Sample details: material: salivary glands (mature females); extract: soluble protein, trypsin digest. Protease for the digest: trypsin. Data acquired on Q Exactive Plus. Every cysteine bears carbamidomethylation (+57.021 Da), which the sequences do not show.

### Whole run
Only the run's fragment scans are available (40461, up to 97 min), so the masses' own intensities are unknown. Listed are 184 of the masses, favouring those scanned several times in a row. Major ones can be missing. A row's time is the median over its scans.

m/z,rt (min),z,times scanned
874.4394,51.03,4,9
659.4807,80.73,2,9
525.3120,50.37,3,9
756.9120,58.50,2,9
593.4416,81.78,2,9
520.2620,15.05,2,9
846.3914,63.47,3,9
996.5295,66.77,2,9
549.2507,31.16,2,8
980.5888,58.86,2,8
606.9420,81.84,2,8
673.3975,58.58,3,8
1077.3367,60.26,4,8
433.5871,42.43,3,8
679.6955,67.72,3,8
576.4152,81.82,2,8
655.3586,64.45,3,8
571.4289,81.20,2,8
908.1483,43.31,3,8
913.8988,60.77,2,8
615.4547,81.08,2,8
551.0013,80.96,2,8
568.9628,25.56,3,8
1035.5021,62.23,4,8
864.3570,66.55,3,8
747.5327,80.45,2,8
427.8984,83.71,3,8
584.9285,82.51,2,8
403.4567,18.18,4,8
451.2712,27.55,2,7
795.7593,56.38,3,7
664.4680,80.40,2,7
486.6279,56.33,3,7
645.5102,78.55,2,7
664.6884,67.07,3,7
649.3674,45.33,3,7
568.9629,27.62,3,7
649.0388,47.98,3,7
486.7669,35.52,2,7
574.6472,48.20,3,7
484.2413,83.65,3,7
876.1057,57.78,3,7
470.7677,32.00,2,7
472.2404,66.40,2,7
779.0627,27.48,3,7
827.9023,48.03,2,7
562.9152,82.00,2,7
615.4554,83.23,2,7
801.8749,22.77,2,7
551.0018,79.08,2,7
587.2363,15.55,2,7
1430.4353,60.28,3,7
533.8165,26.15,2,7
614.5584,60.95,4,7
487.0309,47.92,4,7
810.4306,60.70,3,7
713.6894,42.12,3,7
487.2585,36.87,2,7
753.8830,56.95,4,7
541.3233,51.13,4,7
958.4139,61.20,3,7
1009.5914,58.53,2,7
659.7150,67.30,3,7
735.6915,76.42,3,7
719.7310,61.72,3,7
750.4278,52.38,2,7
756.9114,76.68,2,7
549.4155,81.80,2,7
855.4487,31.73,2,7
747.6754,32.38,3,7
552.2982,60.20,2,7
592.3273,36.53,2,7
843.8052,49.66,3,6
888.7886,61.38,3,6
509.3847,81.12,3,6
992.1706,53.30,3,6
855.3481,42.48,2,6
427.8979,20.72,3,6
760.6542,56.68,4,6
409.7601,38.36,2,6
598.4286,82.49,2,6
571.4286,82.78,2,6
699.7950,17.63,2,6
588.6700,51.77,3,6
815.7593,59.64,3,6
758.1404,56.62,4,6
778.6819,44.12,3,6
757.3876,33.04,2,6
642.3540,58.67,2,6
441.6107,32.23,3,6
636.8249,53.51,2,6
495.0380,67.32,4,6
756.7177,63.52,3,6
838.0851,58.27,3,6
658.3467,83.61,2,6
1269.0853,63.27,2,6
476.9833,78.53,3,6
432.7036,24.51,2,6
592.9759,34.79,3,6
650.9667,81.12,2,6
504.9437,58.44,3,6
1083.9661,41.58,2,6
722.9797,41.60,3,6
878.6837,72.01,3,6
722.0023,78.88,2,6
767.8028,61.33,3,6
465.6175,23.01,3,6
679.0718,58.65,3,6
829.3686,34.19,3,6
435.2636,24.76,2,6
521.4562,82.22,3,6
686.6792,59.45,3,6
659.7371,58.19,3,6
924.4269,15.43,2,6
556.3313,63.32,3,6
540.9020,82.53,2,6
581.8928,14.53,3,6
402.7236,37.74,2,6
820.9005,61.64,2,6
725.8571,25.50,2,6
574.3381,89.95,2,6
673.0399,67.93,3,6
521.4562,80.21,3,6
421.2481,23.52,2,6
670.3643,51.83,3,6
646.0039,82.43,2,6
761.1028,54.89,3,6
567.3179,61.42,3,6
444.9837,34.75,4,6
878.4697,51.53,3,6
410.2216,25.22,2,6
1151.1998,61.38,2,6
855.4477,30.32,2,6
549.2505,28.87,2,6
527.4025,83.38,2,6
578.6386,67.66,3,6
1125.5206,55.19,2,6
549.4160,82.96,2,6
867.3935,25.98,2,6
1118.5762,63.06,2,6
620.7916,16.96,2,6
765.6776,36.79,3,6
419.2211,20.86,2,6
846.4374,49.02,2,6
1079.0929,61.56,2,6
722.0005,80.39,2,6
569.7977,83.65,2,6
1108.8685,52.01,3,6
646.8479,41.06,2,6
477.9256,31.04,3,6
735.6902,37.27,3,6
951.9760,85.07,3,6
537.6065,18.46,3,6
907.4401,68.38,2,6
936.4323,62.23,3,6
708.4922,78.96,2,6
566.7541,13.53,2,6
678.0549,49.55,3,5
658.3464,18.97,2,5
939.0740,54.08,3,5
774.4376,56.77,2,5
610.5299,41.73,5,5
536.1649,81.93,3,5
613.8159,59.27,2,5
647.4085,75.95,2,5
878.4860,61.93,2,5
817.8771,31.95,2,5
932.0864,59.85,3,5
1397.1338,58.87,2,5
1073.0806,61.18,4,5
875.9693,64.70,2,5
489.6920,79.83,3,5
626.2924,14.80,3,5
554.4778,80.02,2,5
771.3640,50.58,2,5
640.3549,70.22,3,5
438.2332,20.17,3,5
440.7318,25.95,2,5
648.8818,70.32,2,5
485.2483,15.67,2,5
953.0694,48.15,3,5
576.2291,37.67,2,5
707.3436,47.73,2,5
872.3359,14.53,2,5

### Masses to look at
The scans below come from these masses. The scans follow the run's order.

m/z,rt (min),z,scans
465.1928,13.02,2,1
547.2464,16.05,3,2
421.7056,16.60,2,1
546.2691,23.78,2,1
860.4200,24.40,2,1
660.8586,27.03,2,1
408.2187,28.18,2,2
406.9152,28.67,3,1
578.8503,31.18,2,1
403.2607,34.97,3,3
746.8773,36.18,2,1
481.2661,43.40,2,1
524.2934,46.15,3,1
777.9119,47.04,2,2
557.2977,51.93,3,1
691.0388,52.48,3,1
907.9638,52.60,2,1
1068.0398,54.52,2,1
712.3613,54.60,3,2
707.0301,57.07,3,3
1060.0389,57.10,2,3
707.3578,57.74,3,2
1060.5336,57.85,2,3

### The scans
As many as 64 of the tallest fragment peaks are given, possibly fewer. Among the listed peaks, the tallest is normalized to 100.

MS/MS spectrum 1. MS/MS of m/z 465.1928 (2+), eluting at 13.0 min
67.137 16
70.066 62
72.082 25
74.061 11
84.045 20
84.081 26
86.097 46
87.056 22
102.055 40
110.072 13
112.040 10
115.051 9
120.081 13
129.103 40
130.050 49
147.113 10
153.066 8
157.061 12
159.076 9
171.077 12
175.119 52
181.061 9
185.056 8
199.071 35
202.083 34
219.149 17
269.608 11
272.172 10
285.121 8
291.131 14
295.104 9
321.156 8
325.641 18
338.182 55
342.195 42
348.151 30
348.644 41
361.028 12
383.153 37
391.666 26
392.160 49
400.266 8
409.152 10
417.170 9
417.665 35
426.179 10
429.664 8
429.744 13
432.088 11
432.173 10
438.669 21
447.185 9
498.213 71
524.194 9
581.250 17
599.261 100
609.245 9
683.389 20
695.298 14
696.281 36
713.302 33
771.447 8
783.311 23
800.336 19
Assignments: 599.261 y4, 498.213 y3, 338.182 y2, 175.119 y1, 392.160 y6-NH3++, 130.050 b1, 348.644 y5-NH3++, 102.055 a1, 696.281 y5-NH3, 199.071 b2-H2O, 202.083 int SN, 713.302 y5, 348.151 y5-H2O++, 391.666 y6-H2O++, 783.311 y6-NH3, 87.056 imm(N), 800.336 y6, 581.250 y4-H2O, 291.131 y4-H2O++, 695.298 y5-H2O, 74.061 imm(T), 432.173 b4, 321.156 y2-NH3
Best hit: [Acetyl]-SSNTCYR
How sure: 99%
Alternatives: nothing close

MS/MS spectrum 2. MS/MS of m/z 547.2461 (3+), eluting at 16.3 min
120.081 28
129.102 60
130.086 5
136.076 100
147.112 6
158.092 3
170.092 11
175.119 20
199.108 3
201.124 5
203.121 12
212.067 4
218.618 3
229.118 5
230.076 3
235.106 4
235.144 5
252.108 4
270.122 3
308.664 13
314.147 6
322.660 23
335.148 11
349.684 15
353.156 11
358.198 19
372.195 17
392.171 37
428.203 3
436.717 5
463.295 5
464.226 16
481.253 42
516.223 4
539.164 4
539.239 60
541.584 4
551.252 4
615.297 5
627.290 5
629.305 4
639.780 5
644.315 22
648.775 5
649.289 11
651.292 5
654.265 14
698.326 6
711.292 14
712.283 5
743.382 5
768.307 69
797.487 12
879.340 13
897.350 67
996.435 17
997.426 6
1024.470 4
Assignments: 136.076 imm(Y), 768.307 y7, 897.350 y8, 539.239 y4, 481.253 b4, 392.171 y3, 120.081 imm(F), 322.660 b5++, 644.315 b5, 175.119 y1, 372.195 b6++, 464.226 b4-NH3, 711.292 y6, 654.265 y5, 879.340 y8-H2O, 335.148 y2, 353.156 int TNH, 314.147 b5-NH3++, 436.717 b7++, 201.124 int VE-CO, 229.118 int VE, 743.382 b6, 648.775 y11++, 627.290 b5-NH3, 516.223 int TNHY, 551.252 b10++, 252.108 int NH, 428.203 b7-NH3++, 230.076 int GGD, 270.122 y4++, 158.092 y1-NH3
Best hit: KTNHYVEGGDFGCR
How sure: 99%
Alternatives: nothing close

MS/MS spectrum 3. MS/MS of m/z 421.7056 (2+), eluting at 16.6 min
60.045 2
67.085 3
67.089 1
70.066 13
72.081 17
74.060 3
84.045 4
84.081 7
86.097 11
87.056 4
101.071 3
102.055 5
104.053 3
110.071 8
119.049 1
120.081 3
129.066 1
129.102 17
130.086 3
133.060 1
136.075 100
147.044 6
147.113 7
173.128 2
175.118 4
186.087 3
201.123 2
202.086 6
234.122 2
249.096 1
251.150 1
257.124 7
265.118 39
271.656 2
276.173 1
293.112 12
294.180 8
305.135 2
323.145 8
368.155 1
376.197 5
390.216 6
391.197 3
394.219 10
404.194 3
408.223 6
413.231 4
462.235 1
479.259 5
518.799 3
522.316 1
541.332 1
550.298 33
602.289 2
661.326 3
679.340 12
Assignments: 136.075 imm(Y), 265.118 a2, 550.298 y5, 129.102 y1-H2O, 293.112 b2, 679.340 y6, 294.180 y2, 257.124 int AAN, 147.113 y1, 84.081 imm(K-NH3), 408.223 y3, 479.259 y4, 102.055 imm(E), 84.045 imm(E-H2O), 87.056 imm(N), 661.326 y6-H2O, 130.086 y1-NH3, 120.081 imm(F), 391.197 y3-NH3, 186.087 int AN, 404.194 int AANF, 462.235 y4-NH3, 276.173 y2-H2O
Best hit: YEAANFK
How sure: 99%
Alternatives: nothing close

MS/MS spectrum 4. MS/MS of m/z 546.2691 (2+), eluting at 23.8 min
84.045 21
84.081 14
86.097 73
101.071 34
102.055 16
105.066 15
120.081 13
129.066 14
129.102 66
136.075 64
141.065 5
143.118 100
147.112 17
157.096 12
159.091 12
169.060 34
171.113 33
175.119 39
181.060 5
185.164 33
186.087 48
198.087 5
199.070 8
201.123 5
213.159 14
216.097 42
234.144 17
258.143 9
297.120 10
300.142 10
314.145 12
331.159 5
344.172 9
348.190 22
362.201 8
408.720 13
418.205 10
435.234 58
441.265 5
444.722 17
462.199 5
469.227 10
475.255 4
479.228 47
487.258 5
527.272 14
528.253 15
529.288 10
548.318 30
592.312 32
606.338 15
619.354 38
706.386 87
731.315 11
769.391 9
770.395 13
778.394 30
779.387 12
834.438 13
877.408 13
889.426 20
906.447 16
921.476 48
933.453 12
Assignments: 86.097 imm(L/I), 129.102 y1-H2O, 186.087 b2, 479.228 y4, 101.071 imm(Q), 169.060 b2-NH3, 592.312 y5, 778.394 y6, 348.190 y3, 84.045 imm(Q-NH3), 889.426 y7-NH3, 147.112 y1, 444.722 y7-H2O++, 234.144 y2, 906.447 y7, 84.081 imm(K-NH3), 159.091 imm(W), 314.145 b3, 297.120 b3-NH3, 331.159 y3-NH3, 462.199 y4-NH3
Best hit: GQQWIMNSK
How sure: 99%
Alternatives: nothing close
Apparently also in the isolation window: GISQSALPYR/2 at m/z 546.29, with 171.113 b2, 175.119 y1, 258.143 b3, 435.234 y3, 548.318 y4, 619.354 y5, 706.386 y6, 921.476 y8

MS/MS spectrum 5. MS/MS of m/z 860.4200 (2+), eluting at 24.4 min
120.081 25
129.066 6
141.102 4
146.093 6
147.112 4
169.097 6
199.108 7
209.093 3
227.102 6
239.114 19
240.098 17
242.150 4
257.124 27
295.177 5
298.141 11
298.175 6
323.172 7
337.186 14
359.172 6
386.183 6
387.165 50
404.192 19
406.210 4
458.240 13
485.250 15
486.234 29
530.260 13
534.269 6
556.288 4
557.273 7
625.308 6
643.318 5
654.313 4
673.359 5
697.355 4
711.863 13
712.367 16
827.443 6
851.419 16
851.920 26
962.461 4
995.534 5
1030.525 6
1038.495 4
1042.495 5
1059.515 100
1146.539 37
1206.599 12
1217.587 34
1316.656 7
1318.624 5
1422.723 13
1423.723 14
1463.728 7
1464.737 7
Assignments: 1059.515 y9, 387.165 b3-NH3, 1146.539 y10, 1217.587 y11, 486.234 b4-NH3, 257.124 b2, 851.920 p-NH3++, 120.081 imm(F), 404.192 b3, 239.114 b2-H2O, 240.098 b2-NH3, 851.419 p-H2O++, 485.250 b4-H2O, 530.260 y9++, 199.108 int PT, 1464.737 y13 iso1, 1463.728 y13, 557.273 b5-NH3, 1316.656 y12, 534.269 y4, 386.183 b3-H2O, 643.318 b6-H2O, 1042.495 y9-NH3, 654.313 int PPTTEQ, 962.461 y8, 556.288 b5-H2O, 147.112 y1, 406.210 y3
Best hit: QQFVASPPTTEQMQK
How sure: 99%
Alternatives: nothing close

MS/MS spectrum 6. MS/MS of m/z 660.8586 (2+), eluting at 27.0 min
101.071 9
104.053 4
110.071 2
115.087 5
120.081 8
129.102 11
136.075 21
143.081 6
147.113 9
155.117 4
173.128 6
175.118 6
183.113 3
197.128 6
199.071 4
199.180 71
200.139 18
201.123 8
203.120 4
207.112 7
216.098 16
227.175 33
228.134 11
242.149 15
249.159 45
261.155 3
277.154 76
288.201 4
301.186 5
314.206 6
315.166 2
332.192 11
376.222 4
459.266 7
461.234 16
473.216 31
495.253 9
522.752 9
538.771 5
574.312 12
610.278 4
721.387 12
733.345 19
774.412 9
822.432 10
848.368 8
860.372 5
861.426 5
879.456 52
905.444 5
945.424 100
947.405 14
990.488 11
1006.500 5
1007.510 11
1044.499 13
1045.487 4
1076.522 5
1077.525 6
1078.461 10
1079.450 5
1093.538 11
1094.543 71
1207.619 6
Assignments: 199.180 a2, 1094.543 y10, 879.456 y8, 227.175 b2, 461.234 y4, 574.312 y5, 721.387 y6, 332.192 y3, 129.102 y1-H2O, 990.488 y9-NH3, 1007.510 y9, 822.432 y7, 147.113 y1, 495.253 y9-H2O++, 101.071 imm(Q), 120.081 imm(F), 1207.619 y11, 1077.525 y10-NH3, 314.206 b3, 538.771 y10-H2O++, 1076.522 y10-H2O, 315.166 y3-NH3
Best hit: ILSQGTFIEGQK
How sure: 99%
Alternatives: nothing close
Apparently also in the isolation window: YLVPDSNDEIR/2 at m/z 660.83, with 175.118 y1, 277.154 b2, 288.201 y2, 376.222 b3, 733.345 y6, 848.368 y7, 945.424 y8, 1044.499 y9

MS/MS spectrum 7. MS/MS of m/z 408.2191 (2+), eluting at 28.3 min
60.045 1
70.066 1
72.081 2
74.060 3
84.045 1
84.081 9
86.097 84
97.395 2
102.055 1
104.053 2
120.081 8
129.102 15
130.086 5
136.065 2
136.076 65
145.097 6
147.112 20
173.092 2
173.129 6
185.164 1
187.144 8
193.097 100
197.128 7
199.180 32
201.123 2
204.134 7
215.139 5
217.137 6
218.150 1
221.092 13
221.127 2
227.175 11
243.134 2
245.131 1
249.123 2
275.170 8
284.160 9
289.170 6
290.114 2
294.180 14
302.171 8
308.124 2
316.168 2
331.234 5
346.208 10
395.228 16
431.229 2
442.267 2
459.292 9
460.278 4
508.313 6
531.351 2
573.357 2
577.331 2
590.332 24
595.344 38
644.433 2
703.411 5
Assignments: 193.097 a2, 86.097 imm(L/I), 136.076 imm(Y), 595.344 y5, 147.112 y1, 395.228 y3, 129.102 y1-H2O, 294.180 y2, 221.092 b2, 84.081 imm(K-NH3), 284.160 int SLT-H2O, 187.144 int LT-CO, 302.171 int SLT, 120.081 imm(F), 197.128 int LT-H2O, 289.170 y5-H2O++, 173.129 int SL-CO, 508.313 y4, 215.139 int LT, 130.086 y1-NH3, 74.060 imm(T), 249.123 int TF, 201.123 int SL, 308.124 b3, 221.127 int TF-CO, 290.114 b3-H2O, 577.331 y5-H2O, 60.045 imm(S)
Best hit: GYSLTFK
How sure: 95%
Alternatives: nothing close

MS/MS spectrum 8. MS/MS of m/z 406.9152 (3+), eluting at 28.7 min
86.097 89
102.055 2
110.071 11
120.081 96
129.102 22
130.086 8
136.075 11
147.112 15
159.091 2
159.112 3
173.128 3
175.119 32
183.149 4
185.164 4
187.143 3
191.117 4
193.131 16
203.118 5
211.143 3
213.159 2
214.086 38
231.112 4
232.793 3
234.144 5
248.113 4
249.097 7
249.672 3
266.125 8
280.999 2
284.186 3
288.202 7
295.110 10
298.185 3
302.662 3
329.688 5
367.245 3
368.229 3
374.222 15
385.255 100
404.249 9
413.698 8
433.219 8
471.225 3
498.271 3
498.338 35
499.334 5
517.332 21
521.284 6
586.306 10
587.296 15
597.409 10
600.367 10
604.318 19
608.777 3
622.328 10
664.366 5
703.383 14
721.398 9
Assignments: 385.255 y3, 86.097 imm(L/I), 498.338 y4, 175.119 y1, 604.318 b6-H2O, 193.131 y3++, 703.383 b7-H2O, 110.071 imm(H), 622.328 b6, 597.409 y5, 721.398 b7, 266.125 b2, 433.219 b4-NH3, 249.097 b2-NH3, 288.202 y2, 521.284 b5, 185.164 int VL-CO, 183.149 int LP-CO, 248.113 b2-H2O, 367.245 y3-H2O, 211.143 int LP, 249.672 y4++, 302.662 b6-H2O++, 368.229 y3-NH3, 213.159 int VL
Best hit: QHLAATVLPIR
How sure: 99%
Alternatives: nothing close

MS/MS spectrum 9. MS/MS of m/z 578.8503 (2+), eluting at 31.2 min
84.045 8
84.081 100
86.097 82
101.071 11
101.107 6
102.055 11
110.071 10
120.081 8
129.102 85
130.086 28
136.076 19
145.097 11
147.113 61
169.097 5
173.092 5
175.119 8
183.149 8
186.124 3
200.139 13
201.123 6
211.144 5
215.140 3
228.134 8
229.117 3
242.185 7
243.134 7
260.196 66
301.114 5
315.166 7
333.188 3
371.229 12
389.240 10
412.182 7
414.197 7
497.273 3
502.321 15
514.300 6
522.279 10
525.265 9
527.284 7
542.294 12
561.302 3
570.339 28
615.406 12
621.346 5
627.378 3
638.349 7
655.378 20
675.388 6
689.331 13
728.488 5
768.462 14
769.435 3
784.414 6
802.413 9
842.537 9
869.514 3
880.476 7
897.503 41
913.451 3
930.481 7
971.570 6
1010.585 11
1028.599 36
Assignments: 84.081 imm(K-NH3), 129.102 y1-H2O, 86.097 imm(L/I), 260.196 y2, 147.113 y1, 897.503 b8, 1028.599 y9, 130.086 y1-NH3, 570.339 p-NH3++, 655.378 b6, 502.321 y4, 768.462 b7, 200.139 int NI-CO, 542.294 b5, 615.406 y5, 371.229 y3-H2O, 102.055 imm(E), 1010.585 b9, 389.240 y3, 842.537 y7, 525.265 b5-NH3, 84.045 imm(E-H2O), 228.134 int NI, 880.476 b8-NH3, 414.197 int GENI, 243.134 int LE, 412.182 b4-NH3, 242.185 y2-H2O, 638.349 b6-NH3, 315.166 b3, 971.570 y8, 101.107 a1, 514.300 a5, 728.488 y6, 301.114 int GEN, 169.097 b2-NH3, 869.514 a8, 215.140 int LE-CO, 627.378 a6, 186.124 b2
Best hit: KGENIILELK
How sure: 99%
Alternatives: nothing close

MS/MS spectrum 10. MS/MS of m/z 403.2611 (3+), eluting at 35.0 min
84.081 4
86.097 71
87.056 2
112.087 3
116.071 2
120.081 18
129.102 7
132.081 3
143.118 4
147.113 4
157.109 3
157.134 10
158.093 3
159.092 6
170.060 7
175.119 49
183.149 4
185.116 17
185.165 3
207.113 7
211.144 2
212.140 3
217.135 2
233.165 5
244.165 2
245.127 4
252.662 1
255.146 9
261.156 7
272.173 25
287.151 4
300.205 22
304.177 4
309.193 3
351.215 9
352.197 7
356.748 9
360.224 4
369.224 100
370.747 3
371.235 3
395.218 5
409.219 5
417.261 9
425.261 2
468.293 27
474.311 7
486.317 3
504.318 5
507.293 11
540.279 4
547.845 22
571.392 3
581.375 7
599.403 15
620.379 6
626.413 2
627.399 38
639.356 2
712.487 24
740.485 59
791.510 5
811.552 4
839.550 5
Assignments: 369.224 y3, 86.097 imm(L/I), 740.485 b6, 175.119 y1, 627.399 b5, 468.293 y4, 272.173 y2, 712.487 a6, 547.845 y9++, 120.081 imm(F), 185.116 y3++, 599.403 a5, 351.215 y3-H2O, 417.261 b3, 255.146 y2-NH3, 581.375 y5, 474.311 y8++, 352.197 y3-NH3, 791.510 y7, 233.165 a2, 839.550 b7, 811.552 a7, 304.177 int FR, 183.149 int PI-CO, 370.747 b6++, 158.093 y1-NH3, 112.087 imm(R-NH3), 157.109 y1-H2O, 211.144 int PI
Best hit: LFRPILVPPR
How sure: 99%
Alternatives: nothing close

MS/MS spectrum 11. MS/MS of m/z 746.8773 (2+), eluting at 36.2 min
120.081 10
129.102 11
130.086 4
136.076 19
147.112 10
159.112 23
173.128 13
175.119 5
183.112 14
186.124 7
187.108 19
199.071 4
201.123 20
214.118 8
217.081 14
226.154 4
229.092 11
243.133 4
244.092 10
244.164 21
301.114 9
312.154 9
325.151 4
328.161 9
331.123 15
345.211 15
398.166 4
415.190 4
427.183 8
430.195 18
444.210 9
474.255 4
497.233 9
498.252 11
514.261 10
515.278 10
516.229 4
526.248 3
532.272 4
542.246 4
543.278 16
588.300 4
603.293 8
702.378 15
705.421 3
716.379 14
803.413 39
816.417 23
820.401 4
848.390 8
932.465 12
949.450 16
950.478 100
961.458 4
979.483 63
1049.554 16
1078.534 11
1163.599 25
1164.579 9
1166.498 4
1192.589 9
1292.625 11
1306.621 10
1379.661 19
Assignments: 950.478 y8, 803.413 y7, 1163.599 y10, 244.164 y2, 201.123 b2, 1379.661 y12, 430.195 int SENV, 543.278 b5, 1049.554 y9, 331.123 int SEN, 345.211 y3, 183.112 b2-H2O, 716.379 y6, 217.081 int SE, 173.128 a2, 932.465 y8-H2O, 1292.625 y11, 129.102 y1-H2O, 147.112 y1, 120.081 imm(F), 244.092 int EN, 515.278 a5, 312.154 b3-H2O, 444.210 b4, 427.183 b4-NH3, 603.293 y5, 214.118 int NV, 186.124 int NV-CO, 130.086 y1-NH3, 199.071 int SE-H2O, 474.255 y4, 243.133 int LE, 226.154 y2-H2O, 526.248 b5-NH3
Best hit: ISENVFSLEETPK
How sure: 99%
Alternatives: nothing close

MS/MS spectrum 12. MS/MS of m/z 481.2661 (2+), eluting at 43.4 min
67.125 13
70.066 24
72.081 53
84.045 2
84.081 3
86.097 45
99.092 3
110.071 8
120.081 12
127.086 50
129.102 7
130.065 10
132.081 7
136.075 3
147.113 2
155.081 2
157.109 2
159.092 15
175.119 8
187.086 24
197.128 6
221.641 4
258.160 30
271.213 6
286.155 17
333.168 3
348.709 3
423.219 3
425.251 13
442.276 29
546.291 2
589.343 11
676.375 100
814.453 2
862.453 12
Assignments: nothing assigned
Best hit: not identified

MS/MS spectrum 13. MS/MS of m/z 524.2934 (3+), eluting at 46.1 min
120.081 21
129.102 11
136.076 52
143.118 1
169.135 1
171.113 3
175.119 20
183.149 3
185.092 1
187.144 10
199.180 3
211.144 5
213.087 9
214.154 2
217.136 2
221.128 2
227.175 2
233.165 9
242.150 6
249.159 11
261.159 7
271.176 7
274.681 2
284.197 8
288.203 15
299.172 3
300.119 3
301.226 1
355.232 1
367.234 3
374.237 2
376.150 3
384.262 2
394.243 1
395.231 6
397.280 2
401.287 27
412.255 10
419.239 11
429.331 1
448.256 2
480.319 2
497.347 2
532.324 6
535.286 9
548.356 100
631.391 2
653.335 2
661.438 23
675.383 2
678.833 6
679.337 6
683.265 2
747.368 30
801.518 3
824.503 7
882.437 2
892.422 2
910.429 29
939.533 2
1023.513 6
Assignments: 548.356 y4, 136.076 imm(Y), 747.368 b7, 910.429 b8, 401.287 y3, 661.438 y5, 120.081 imm(F), 175.119 y1, 288.203 y2, 233.165 int IF-CO, 535.286 b5, 213.087 int PD, 261.159 int IF, 271.176 y2-NH3, 824.503 y6, 1023.513 b9, 211.144 b2-NH3, 300.119 int SPD, 199.180 int LL-CO, 376.150 int PDY, 882.437 a8, 227.175 int LL, 384.262 y3-NH3, 939.533 y7, 448.256 b4, 892.422 b8-H2O, 274.681 y4++, 185.092 int SP
Best hit: KVGYSPDYIFLLR
How sure: 99%
Alternatives: nothing close

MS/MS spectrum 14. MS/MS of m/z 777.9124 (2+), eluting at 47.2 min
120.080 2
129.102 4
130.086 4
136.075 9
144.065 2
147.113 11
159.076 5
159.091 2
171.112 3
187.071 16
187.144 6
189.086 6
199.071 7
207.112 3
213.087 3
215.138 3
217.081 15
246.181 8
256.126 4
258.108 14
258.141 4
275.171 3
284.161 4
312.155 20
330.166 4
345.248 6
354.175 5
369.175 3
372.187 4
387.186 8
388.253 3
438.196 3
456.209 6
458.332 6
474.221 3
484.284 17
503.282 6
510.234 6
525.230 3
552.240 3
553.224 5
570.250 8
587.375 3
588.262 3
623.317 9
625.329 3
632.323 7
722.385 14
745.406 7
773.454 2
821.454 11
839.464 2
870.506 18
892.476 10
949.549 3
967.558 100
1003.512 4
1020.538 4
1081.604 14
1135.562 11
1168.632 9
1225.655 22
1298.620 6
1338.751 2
Assignments: nothing assigned
Best hit: unidentified
Seems to contain ions of: DAAYDQFLEDLQK/2 at m/z 778.37, with 147.113 y1, 187.071 b2, 258.108 b3, 275.171 y2, 388.253 y3, 503.282 y4, 632.323 y5, 745.406 y6, 892.476 y7, 1020.538 y8, 1135.562 y9, 1298.620 y10

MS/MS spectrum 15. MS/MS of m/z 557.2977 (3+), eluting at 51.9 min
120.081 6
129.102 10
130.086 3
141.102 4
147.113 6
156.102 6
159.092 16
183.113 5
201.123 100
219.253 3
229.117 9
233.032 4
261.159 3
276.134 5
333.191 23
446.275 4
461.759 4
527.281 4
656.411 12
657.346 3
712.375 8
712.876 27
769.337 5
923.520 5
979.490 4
Assignments: 201.123 a2, 712.876 y11-NH3++, 333.191 y2, 159.092 imm(W), 656.411 y5, 129.102 y1-H2O, 229.117 b2, 712.375 y11-H2O++, 120.081 imm(F), 147.113 y1, 276.134 int QF, 461.759 y7++, 527.281 y8++, 446.275 y3, 130.086 y1-NH3, 261.159 int FL
Best hit: DIQFLMHEPIIWK
How sure: 99%
Alternatives: nothing close

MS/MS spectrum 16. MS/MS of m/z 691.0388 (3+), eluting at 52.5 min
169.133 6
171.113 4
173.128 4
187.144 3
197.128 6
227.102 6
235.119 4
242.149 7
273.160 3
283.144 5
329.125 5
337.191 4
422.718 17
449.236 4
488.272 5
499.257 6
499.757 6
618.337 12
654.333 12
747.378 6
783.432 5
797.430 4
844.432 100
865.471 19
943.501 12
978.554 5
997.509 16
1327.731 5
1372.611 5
Assignments: 844.432 y7, 422.718 y7++, 997.509 b10-H2O, 618.337 y5, 943.501 y8, 242.149 b2, 169.133 int VP-CO, 747.378 y6, 197.128 int VP, 227.102 int PE, 783.432 b8
Best hit: LQGASLVNMTLVPEVCLAR
How sure: 90%
Alternatives: nothing close

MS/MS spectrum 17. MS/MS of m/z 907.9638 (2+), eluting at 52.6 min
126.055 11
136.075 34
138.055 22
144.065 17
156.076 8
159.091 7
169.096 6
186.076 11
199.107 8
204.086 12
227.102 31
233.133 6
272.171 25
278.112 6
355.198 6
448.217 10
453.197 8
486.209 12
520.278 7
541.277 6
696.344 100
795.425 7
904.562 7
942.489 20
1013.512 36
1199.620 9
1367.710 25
Assignments: 696.344 y6, 1013.512 y9, 136.075 imm(Y), 1367.710 y13, 942.489 y8, 486.209 y4, 448.217 b4, 1199.620 y11, 156.076 y1, 795.425 y7, 159.091 imm(W), 278.112 int YN, 355.198 int PASV, 541.277 int PISGW, 169.096 int PA
Best hit: IGYNPASVAFVPISGWH
How sure: 99%
Alternatives: nothing close

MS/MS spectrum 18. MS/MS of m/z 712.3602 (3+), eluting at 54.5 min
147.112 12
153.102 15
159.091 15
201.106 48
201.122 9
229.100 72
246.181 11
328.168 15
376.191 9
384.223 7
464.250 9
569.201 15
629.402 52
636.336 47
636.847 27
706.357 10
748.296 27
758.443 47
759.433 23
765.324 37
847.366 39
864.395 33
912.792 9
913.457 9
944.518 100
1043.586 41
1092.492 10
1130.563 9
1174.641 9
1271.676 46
Assignments: 944.518 y8, 229.100 int PM, 629.402 y6, 201.106 int PM-CO, 636.336 y11++, 758.443 y7, 1271.676 y11, 1043.586 y9, 847.366 b8-NH3, 765.324 b7, 864.395 b8, 748.296 b7-NH3, 328.168 int VPM, 569.201 b5, 159.091 imm(W), 147.112 y1, 246.181 y2, 706.357 p-H2O+++, 1092.492 b10, 1174.641 y10, 464.250 y8-NH3++, 384.223 int GLNV
Best hit: YM[Oxidation]NSGPVVPMVWEGLNVVK
How sure: 99%
Alternatives: nothing close

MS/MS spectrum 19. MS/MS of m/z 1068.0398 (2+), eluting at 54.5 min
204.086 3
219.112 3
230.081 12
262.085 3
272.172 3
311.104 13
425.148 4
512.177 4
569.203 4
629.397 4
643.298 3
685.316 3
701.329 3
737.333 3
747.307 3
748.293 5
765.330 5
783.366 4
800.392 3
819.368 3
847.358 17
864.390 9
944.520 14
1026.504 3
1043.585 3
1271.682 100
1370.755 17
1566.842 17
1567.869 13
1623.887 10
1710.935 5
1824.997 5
Same neutral mass as scan 18, in a different charge state and at about the same time. The peaks in common include scan 18's b5, b7, b8, y6, y8, y9 and y11.
Assignments: 1271.682 y11, 1370.755 y12, 847.358 b8-NH3, 1566.842 y14, 944.520 y8, 311.104 b2, 1623.887 y15, 864.390 b8, 748.293 b7-NH3, 1710.935 y16, 1824.997 y17, 765.330 b7, 512.177 b4, 629.397 y6, 569.203 b5, 425.148 b3, 800.392 b8-CH4SO, 1043.585 y9, 262.085 int M[Oxidation]N, 701.329 b7-CH4SO, 747.307 b7-H2O
Best hit: YM[Oxidation]NSGPVVPMVWEGLNVVK
How sure: 99%
Alternatives: nothing close

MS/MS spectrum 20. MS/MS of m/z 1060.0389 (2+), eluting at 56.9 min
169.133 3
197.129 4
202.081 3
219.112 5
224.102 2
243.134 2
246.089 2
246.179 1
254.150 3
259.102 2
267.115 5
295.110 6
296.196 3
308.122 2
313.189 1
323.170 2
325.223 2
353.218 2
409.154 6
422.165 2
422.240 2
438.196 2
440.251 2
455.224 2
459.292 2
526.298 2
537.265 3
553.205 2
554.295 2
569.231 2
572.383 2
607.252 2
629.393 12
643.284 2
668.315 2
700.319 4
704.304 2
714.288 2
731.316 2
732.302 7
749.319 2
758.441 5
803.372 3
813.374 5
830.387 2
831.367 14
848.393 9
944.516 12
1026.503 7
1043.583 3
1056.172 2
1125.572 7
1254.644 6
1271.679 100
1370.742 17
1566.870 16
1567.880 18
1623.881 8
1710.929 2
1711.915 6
Relative to scan 18, the neutral mass is about 16.00 Da lighter. Recurring here: that scan's y2, y6, y7, y8, y9 and y11. Shifted by that mass: that scan's b5 to 553.205, b7 to 749.319, b8 to 848.393.
Assignments: 1271.679 y11, 1567.880 y14 iso1, 1370.742 y12, 1566.870 y14, 831.367 b8-NH3, 944.516 y8, 629.393 y6, 848.393 b8, 1623.881 y15, 732.302 b7-NH3, 295.110 b2, 1254.644 y11-NH3, 409.154 b3, 267.115 a2, 758.441 y7, 197.129 int PV, 202.081 int NS, 296.196 int PVV, 1043.583 y9, 169.133 int PV-CO, 254.150 int GPV, 1710.929 y16, 553.205 b5, 643.284 int PMVWE, 731.316 b7-H2O, 830.387 b8-H2O, 749.319 b7, 259.102 int NSG, 353.218 int GPVV, 246.089 int MN, 572.383 y5, 459.292 y4, 246.179 y2
Best hit: YMNSGPVVPMVWEGLNVVK
How sure: 99%
Alternatives: nothing close

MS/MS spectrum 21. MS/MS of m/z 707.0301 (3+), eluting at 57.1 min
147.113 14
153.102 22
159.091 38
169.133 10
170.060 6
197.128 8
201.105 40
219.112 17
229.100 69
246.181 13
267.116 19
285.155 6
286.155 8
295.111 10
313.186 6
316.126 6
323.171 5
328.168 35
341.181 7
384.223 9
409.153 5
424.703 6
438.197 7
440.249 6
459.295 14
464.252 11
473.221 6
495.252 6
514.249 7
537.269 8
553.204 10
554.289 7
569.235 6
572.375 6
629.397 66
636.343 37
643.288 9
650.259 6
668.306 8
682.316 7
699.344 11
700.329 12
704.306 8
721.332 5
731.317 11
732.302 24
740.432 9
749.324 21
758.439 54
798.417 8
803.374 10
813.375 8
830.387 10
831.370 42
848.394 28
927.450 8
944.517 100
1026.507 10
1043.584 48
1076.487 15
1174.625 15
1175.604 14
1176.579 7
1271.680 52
Same neutral mass as scan 20, at another charge and at about the same time. Shared peaks include scan 20's y2, y4, y5, y6, y7, y8, y9 and y11.
Assignments: 944.517 y8, 229.100 int PM, 629.397 y6, 758.439 y7, 1271.680 y11, 1043.584 y9, 831.370 b8-NH3, 201.105 int PM-CO, 159.091 imm(W), 636.343 y11++, 328.168 int VPM, 848.394 b8, 732.302 b7-NH3, 749.324 b7, 267.116 a2, 1076.487 b10, 1174.625 y10, 147.113 y1, 459.295 y4, 246.181 y2, 464.252 y8-NH3++, 731.317 b7-H2O, 169.133 int PV-CO, 830.387 b8-H2O, 295.111 b2, 553.204 b5, 643.288 int PMVWE, 384.223 int GLNV, 740.432 y7-H2O, 197.128 int PV, 286.155 int VW, 514.249 int PMVW, 341.181 int SGPV, 285.155 int GLN, 650.259 b6, 316.126 int WE, 572.375 y5, 313.186 int NVV, 721.332 a7, 409.153 b3
Best hit: YMNSGPVVPMVWEGLNVVK
How sure: 99%
Alternatives: nothing close

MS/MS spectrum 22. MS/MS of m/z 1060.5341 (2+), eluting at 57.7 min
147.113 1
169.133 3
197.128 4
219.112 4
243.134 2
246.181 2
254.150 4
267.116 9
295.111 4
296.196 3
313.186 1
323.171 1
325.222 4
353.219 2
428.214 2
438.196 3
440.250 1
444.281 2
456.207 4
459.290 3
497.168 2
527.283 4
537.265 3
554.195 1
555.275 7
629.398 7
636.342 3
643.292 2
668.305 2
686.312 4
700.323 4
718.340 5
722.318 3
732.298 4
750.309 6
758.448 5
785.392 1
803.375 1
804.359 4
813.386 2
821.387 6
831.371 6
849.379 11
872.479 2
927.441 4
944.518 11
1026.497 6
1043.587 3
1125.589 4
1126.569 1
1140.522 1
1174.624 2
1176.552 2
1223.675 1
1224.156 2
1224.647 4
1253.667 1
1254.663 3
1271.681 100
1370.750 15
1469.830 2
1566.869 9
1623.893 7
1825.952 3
Compared with scan 21, this peptide measures about 0.99 Da heavier. Recurring here: that scan's y4, y6, y7, y8, y9, y10, y11 and y11++. Moved by the same mass: that scan's b5 to 554.195, b7 to 750.309, b8 to 849.379.
Assignments: 1271.681 y11, 1370.750 y12, 849.379 b8, 944.518 y8, 267.116 a2, 1566.869 y14, 1623.893 y15, 629.398 y6, 831.371 b8-H2O, 750.309 b7, 821.387 a8, 758.448 y7, 254.150 int GPV, 295.111 b2, 197.128 int PV, 732.298 b7-H2O, 1825.952 y17, 169.133 int PV-CO, 459.290 y4, 722.318 a7, 1043.587 y9, 1254.663 y11-NH3, 296.196 int PVV, 636.342 y11++, 353.219 int GPVV, 1174.624 y10, 497.168 b4, 1176.552 b11, 246.181 y2, 643.292 int PMVWE, 1469.830 y13, 554.195 b5, 147.113 y1, 313.186 int NVV, 1253.667 y11-H2O
Best hit: YMN[Deamidated]SGPVVPMVWEGLNVVK
How sure: 98%
Alternatives: nothing close

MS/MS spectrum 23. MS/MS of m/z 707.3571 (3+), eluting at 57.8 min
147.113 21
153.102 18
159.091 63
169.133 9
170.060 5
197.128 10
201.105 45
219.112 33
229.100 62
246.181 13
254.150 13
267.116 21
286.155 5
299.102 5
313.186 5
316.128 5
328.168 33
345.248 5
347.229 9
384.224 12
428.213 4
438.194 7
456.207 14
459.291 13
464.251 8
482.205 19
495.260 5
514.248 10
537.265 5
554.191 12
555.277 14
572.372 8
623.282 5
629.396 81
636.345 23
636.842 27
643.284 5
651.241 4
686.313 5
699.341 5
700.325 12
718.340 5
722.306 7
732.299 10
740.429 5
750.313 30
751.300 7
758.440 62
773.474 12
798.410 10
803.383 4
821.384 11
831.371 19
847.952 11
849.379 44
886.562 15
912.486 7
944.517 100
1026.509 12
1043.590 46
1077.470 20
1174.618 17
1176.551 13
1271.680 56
Same neutral mass as scan 22, in a different charge state and at about the same time. The peaks in common include scan 22's y4, y6, y7, y8, y9, y10, y11 and y11++.
Assignments: 944.517 y8, 629.396 y6, 159.091 imm(W), 758.440 y7, 229.100 int PM, 1271.680 y11, 1043.590 y9, 201.105 int PM-CO, 849.379 b8, 328.168 int VPM, 750.313 b7, 636.842 y11++ iso1, 636.345 y11++, 267.116 a2, 147.113 y1, 1077.470 b10, 831.371 b8-H2O, 1174.618 y10, 459.291 y4, 254.150 int GPV, 246.181 y2, 1176.551 b11, 384.224 int GLNV, 554.191 b5, 821.384 a8, 732.299 b7-H2O, 197.128 int PV, 514.248 int PMVW, 169.133 int PV-CO, 464.251 y8-NH3++, 572.372 y5, 316.128 int WE, 345.248 y3, 286.155 int VW, 313.186 int NVV, 740.429 y7-H2O, 651.241 b6
Best hit: YMN[Deamidated]SGPVVPMVWEGLNVVK
How sure: 90%
Alternatives: nothing close

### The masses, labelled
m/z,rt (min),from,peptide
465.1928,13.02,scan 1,[Acetyl]-SSNTCYR
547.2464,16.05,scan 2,KTNHYVEGGDFGCR
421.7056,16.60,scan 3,YEAANFK
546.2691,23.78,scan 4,GQQWIMNSK
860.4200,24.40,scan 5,QQFVASPPTTEQMQK
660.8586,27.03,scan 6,ILSQGTFIEGQK
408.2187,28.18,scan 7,GYSLTFK
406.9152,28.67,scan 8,QHLAATVLPIR
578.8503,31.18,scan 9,KGENIILELK
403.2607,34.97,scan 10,LFRPILVPPR
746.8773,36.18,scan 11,ISENVFSLEETPK
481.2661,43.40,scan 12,unassigned
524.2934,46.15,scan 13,KVGYSPDYIFLLR
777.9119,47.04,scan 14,unassigned
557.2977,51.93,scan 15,DIQFLMHEPIIWK
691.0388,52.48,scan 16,LQGASLVNMTLVPEVCLAR
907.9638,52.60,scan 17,IGYNPASVAFVPISGWH
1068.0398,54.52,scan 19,YM[Oxidation]NSGPVVPMVWEGLNVVK
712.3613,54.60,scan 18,YM[Oxidation]NSGPVVPMVWEGLNVVK
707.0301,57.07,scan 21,YMNSGPVVPMVWEGLNVVK
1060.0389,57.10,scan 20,YMNSGPVVPMVWEGLNVVK
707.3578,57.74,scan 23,YMN[Deamidated]SGPVVPMVWEGLNVVK
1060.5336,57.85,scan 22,YMN[Deamidated]SGPVVPMVWEGLNVVK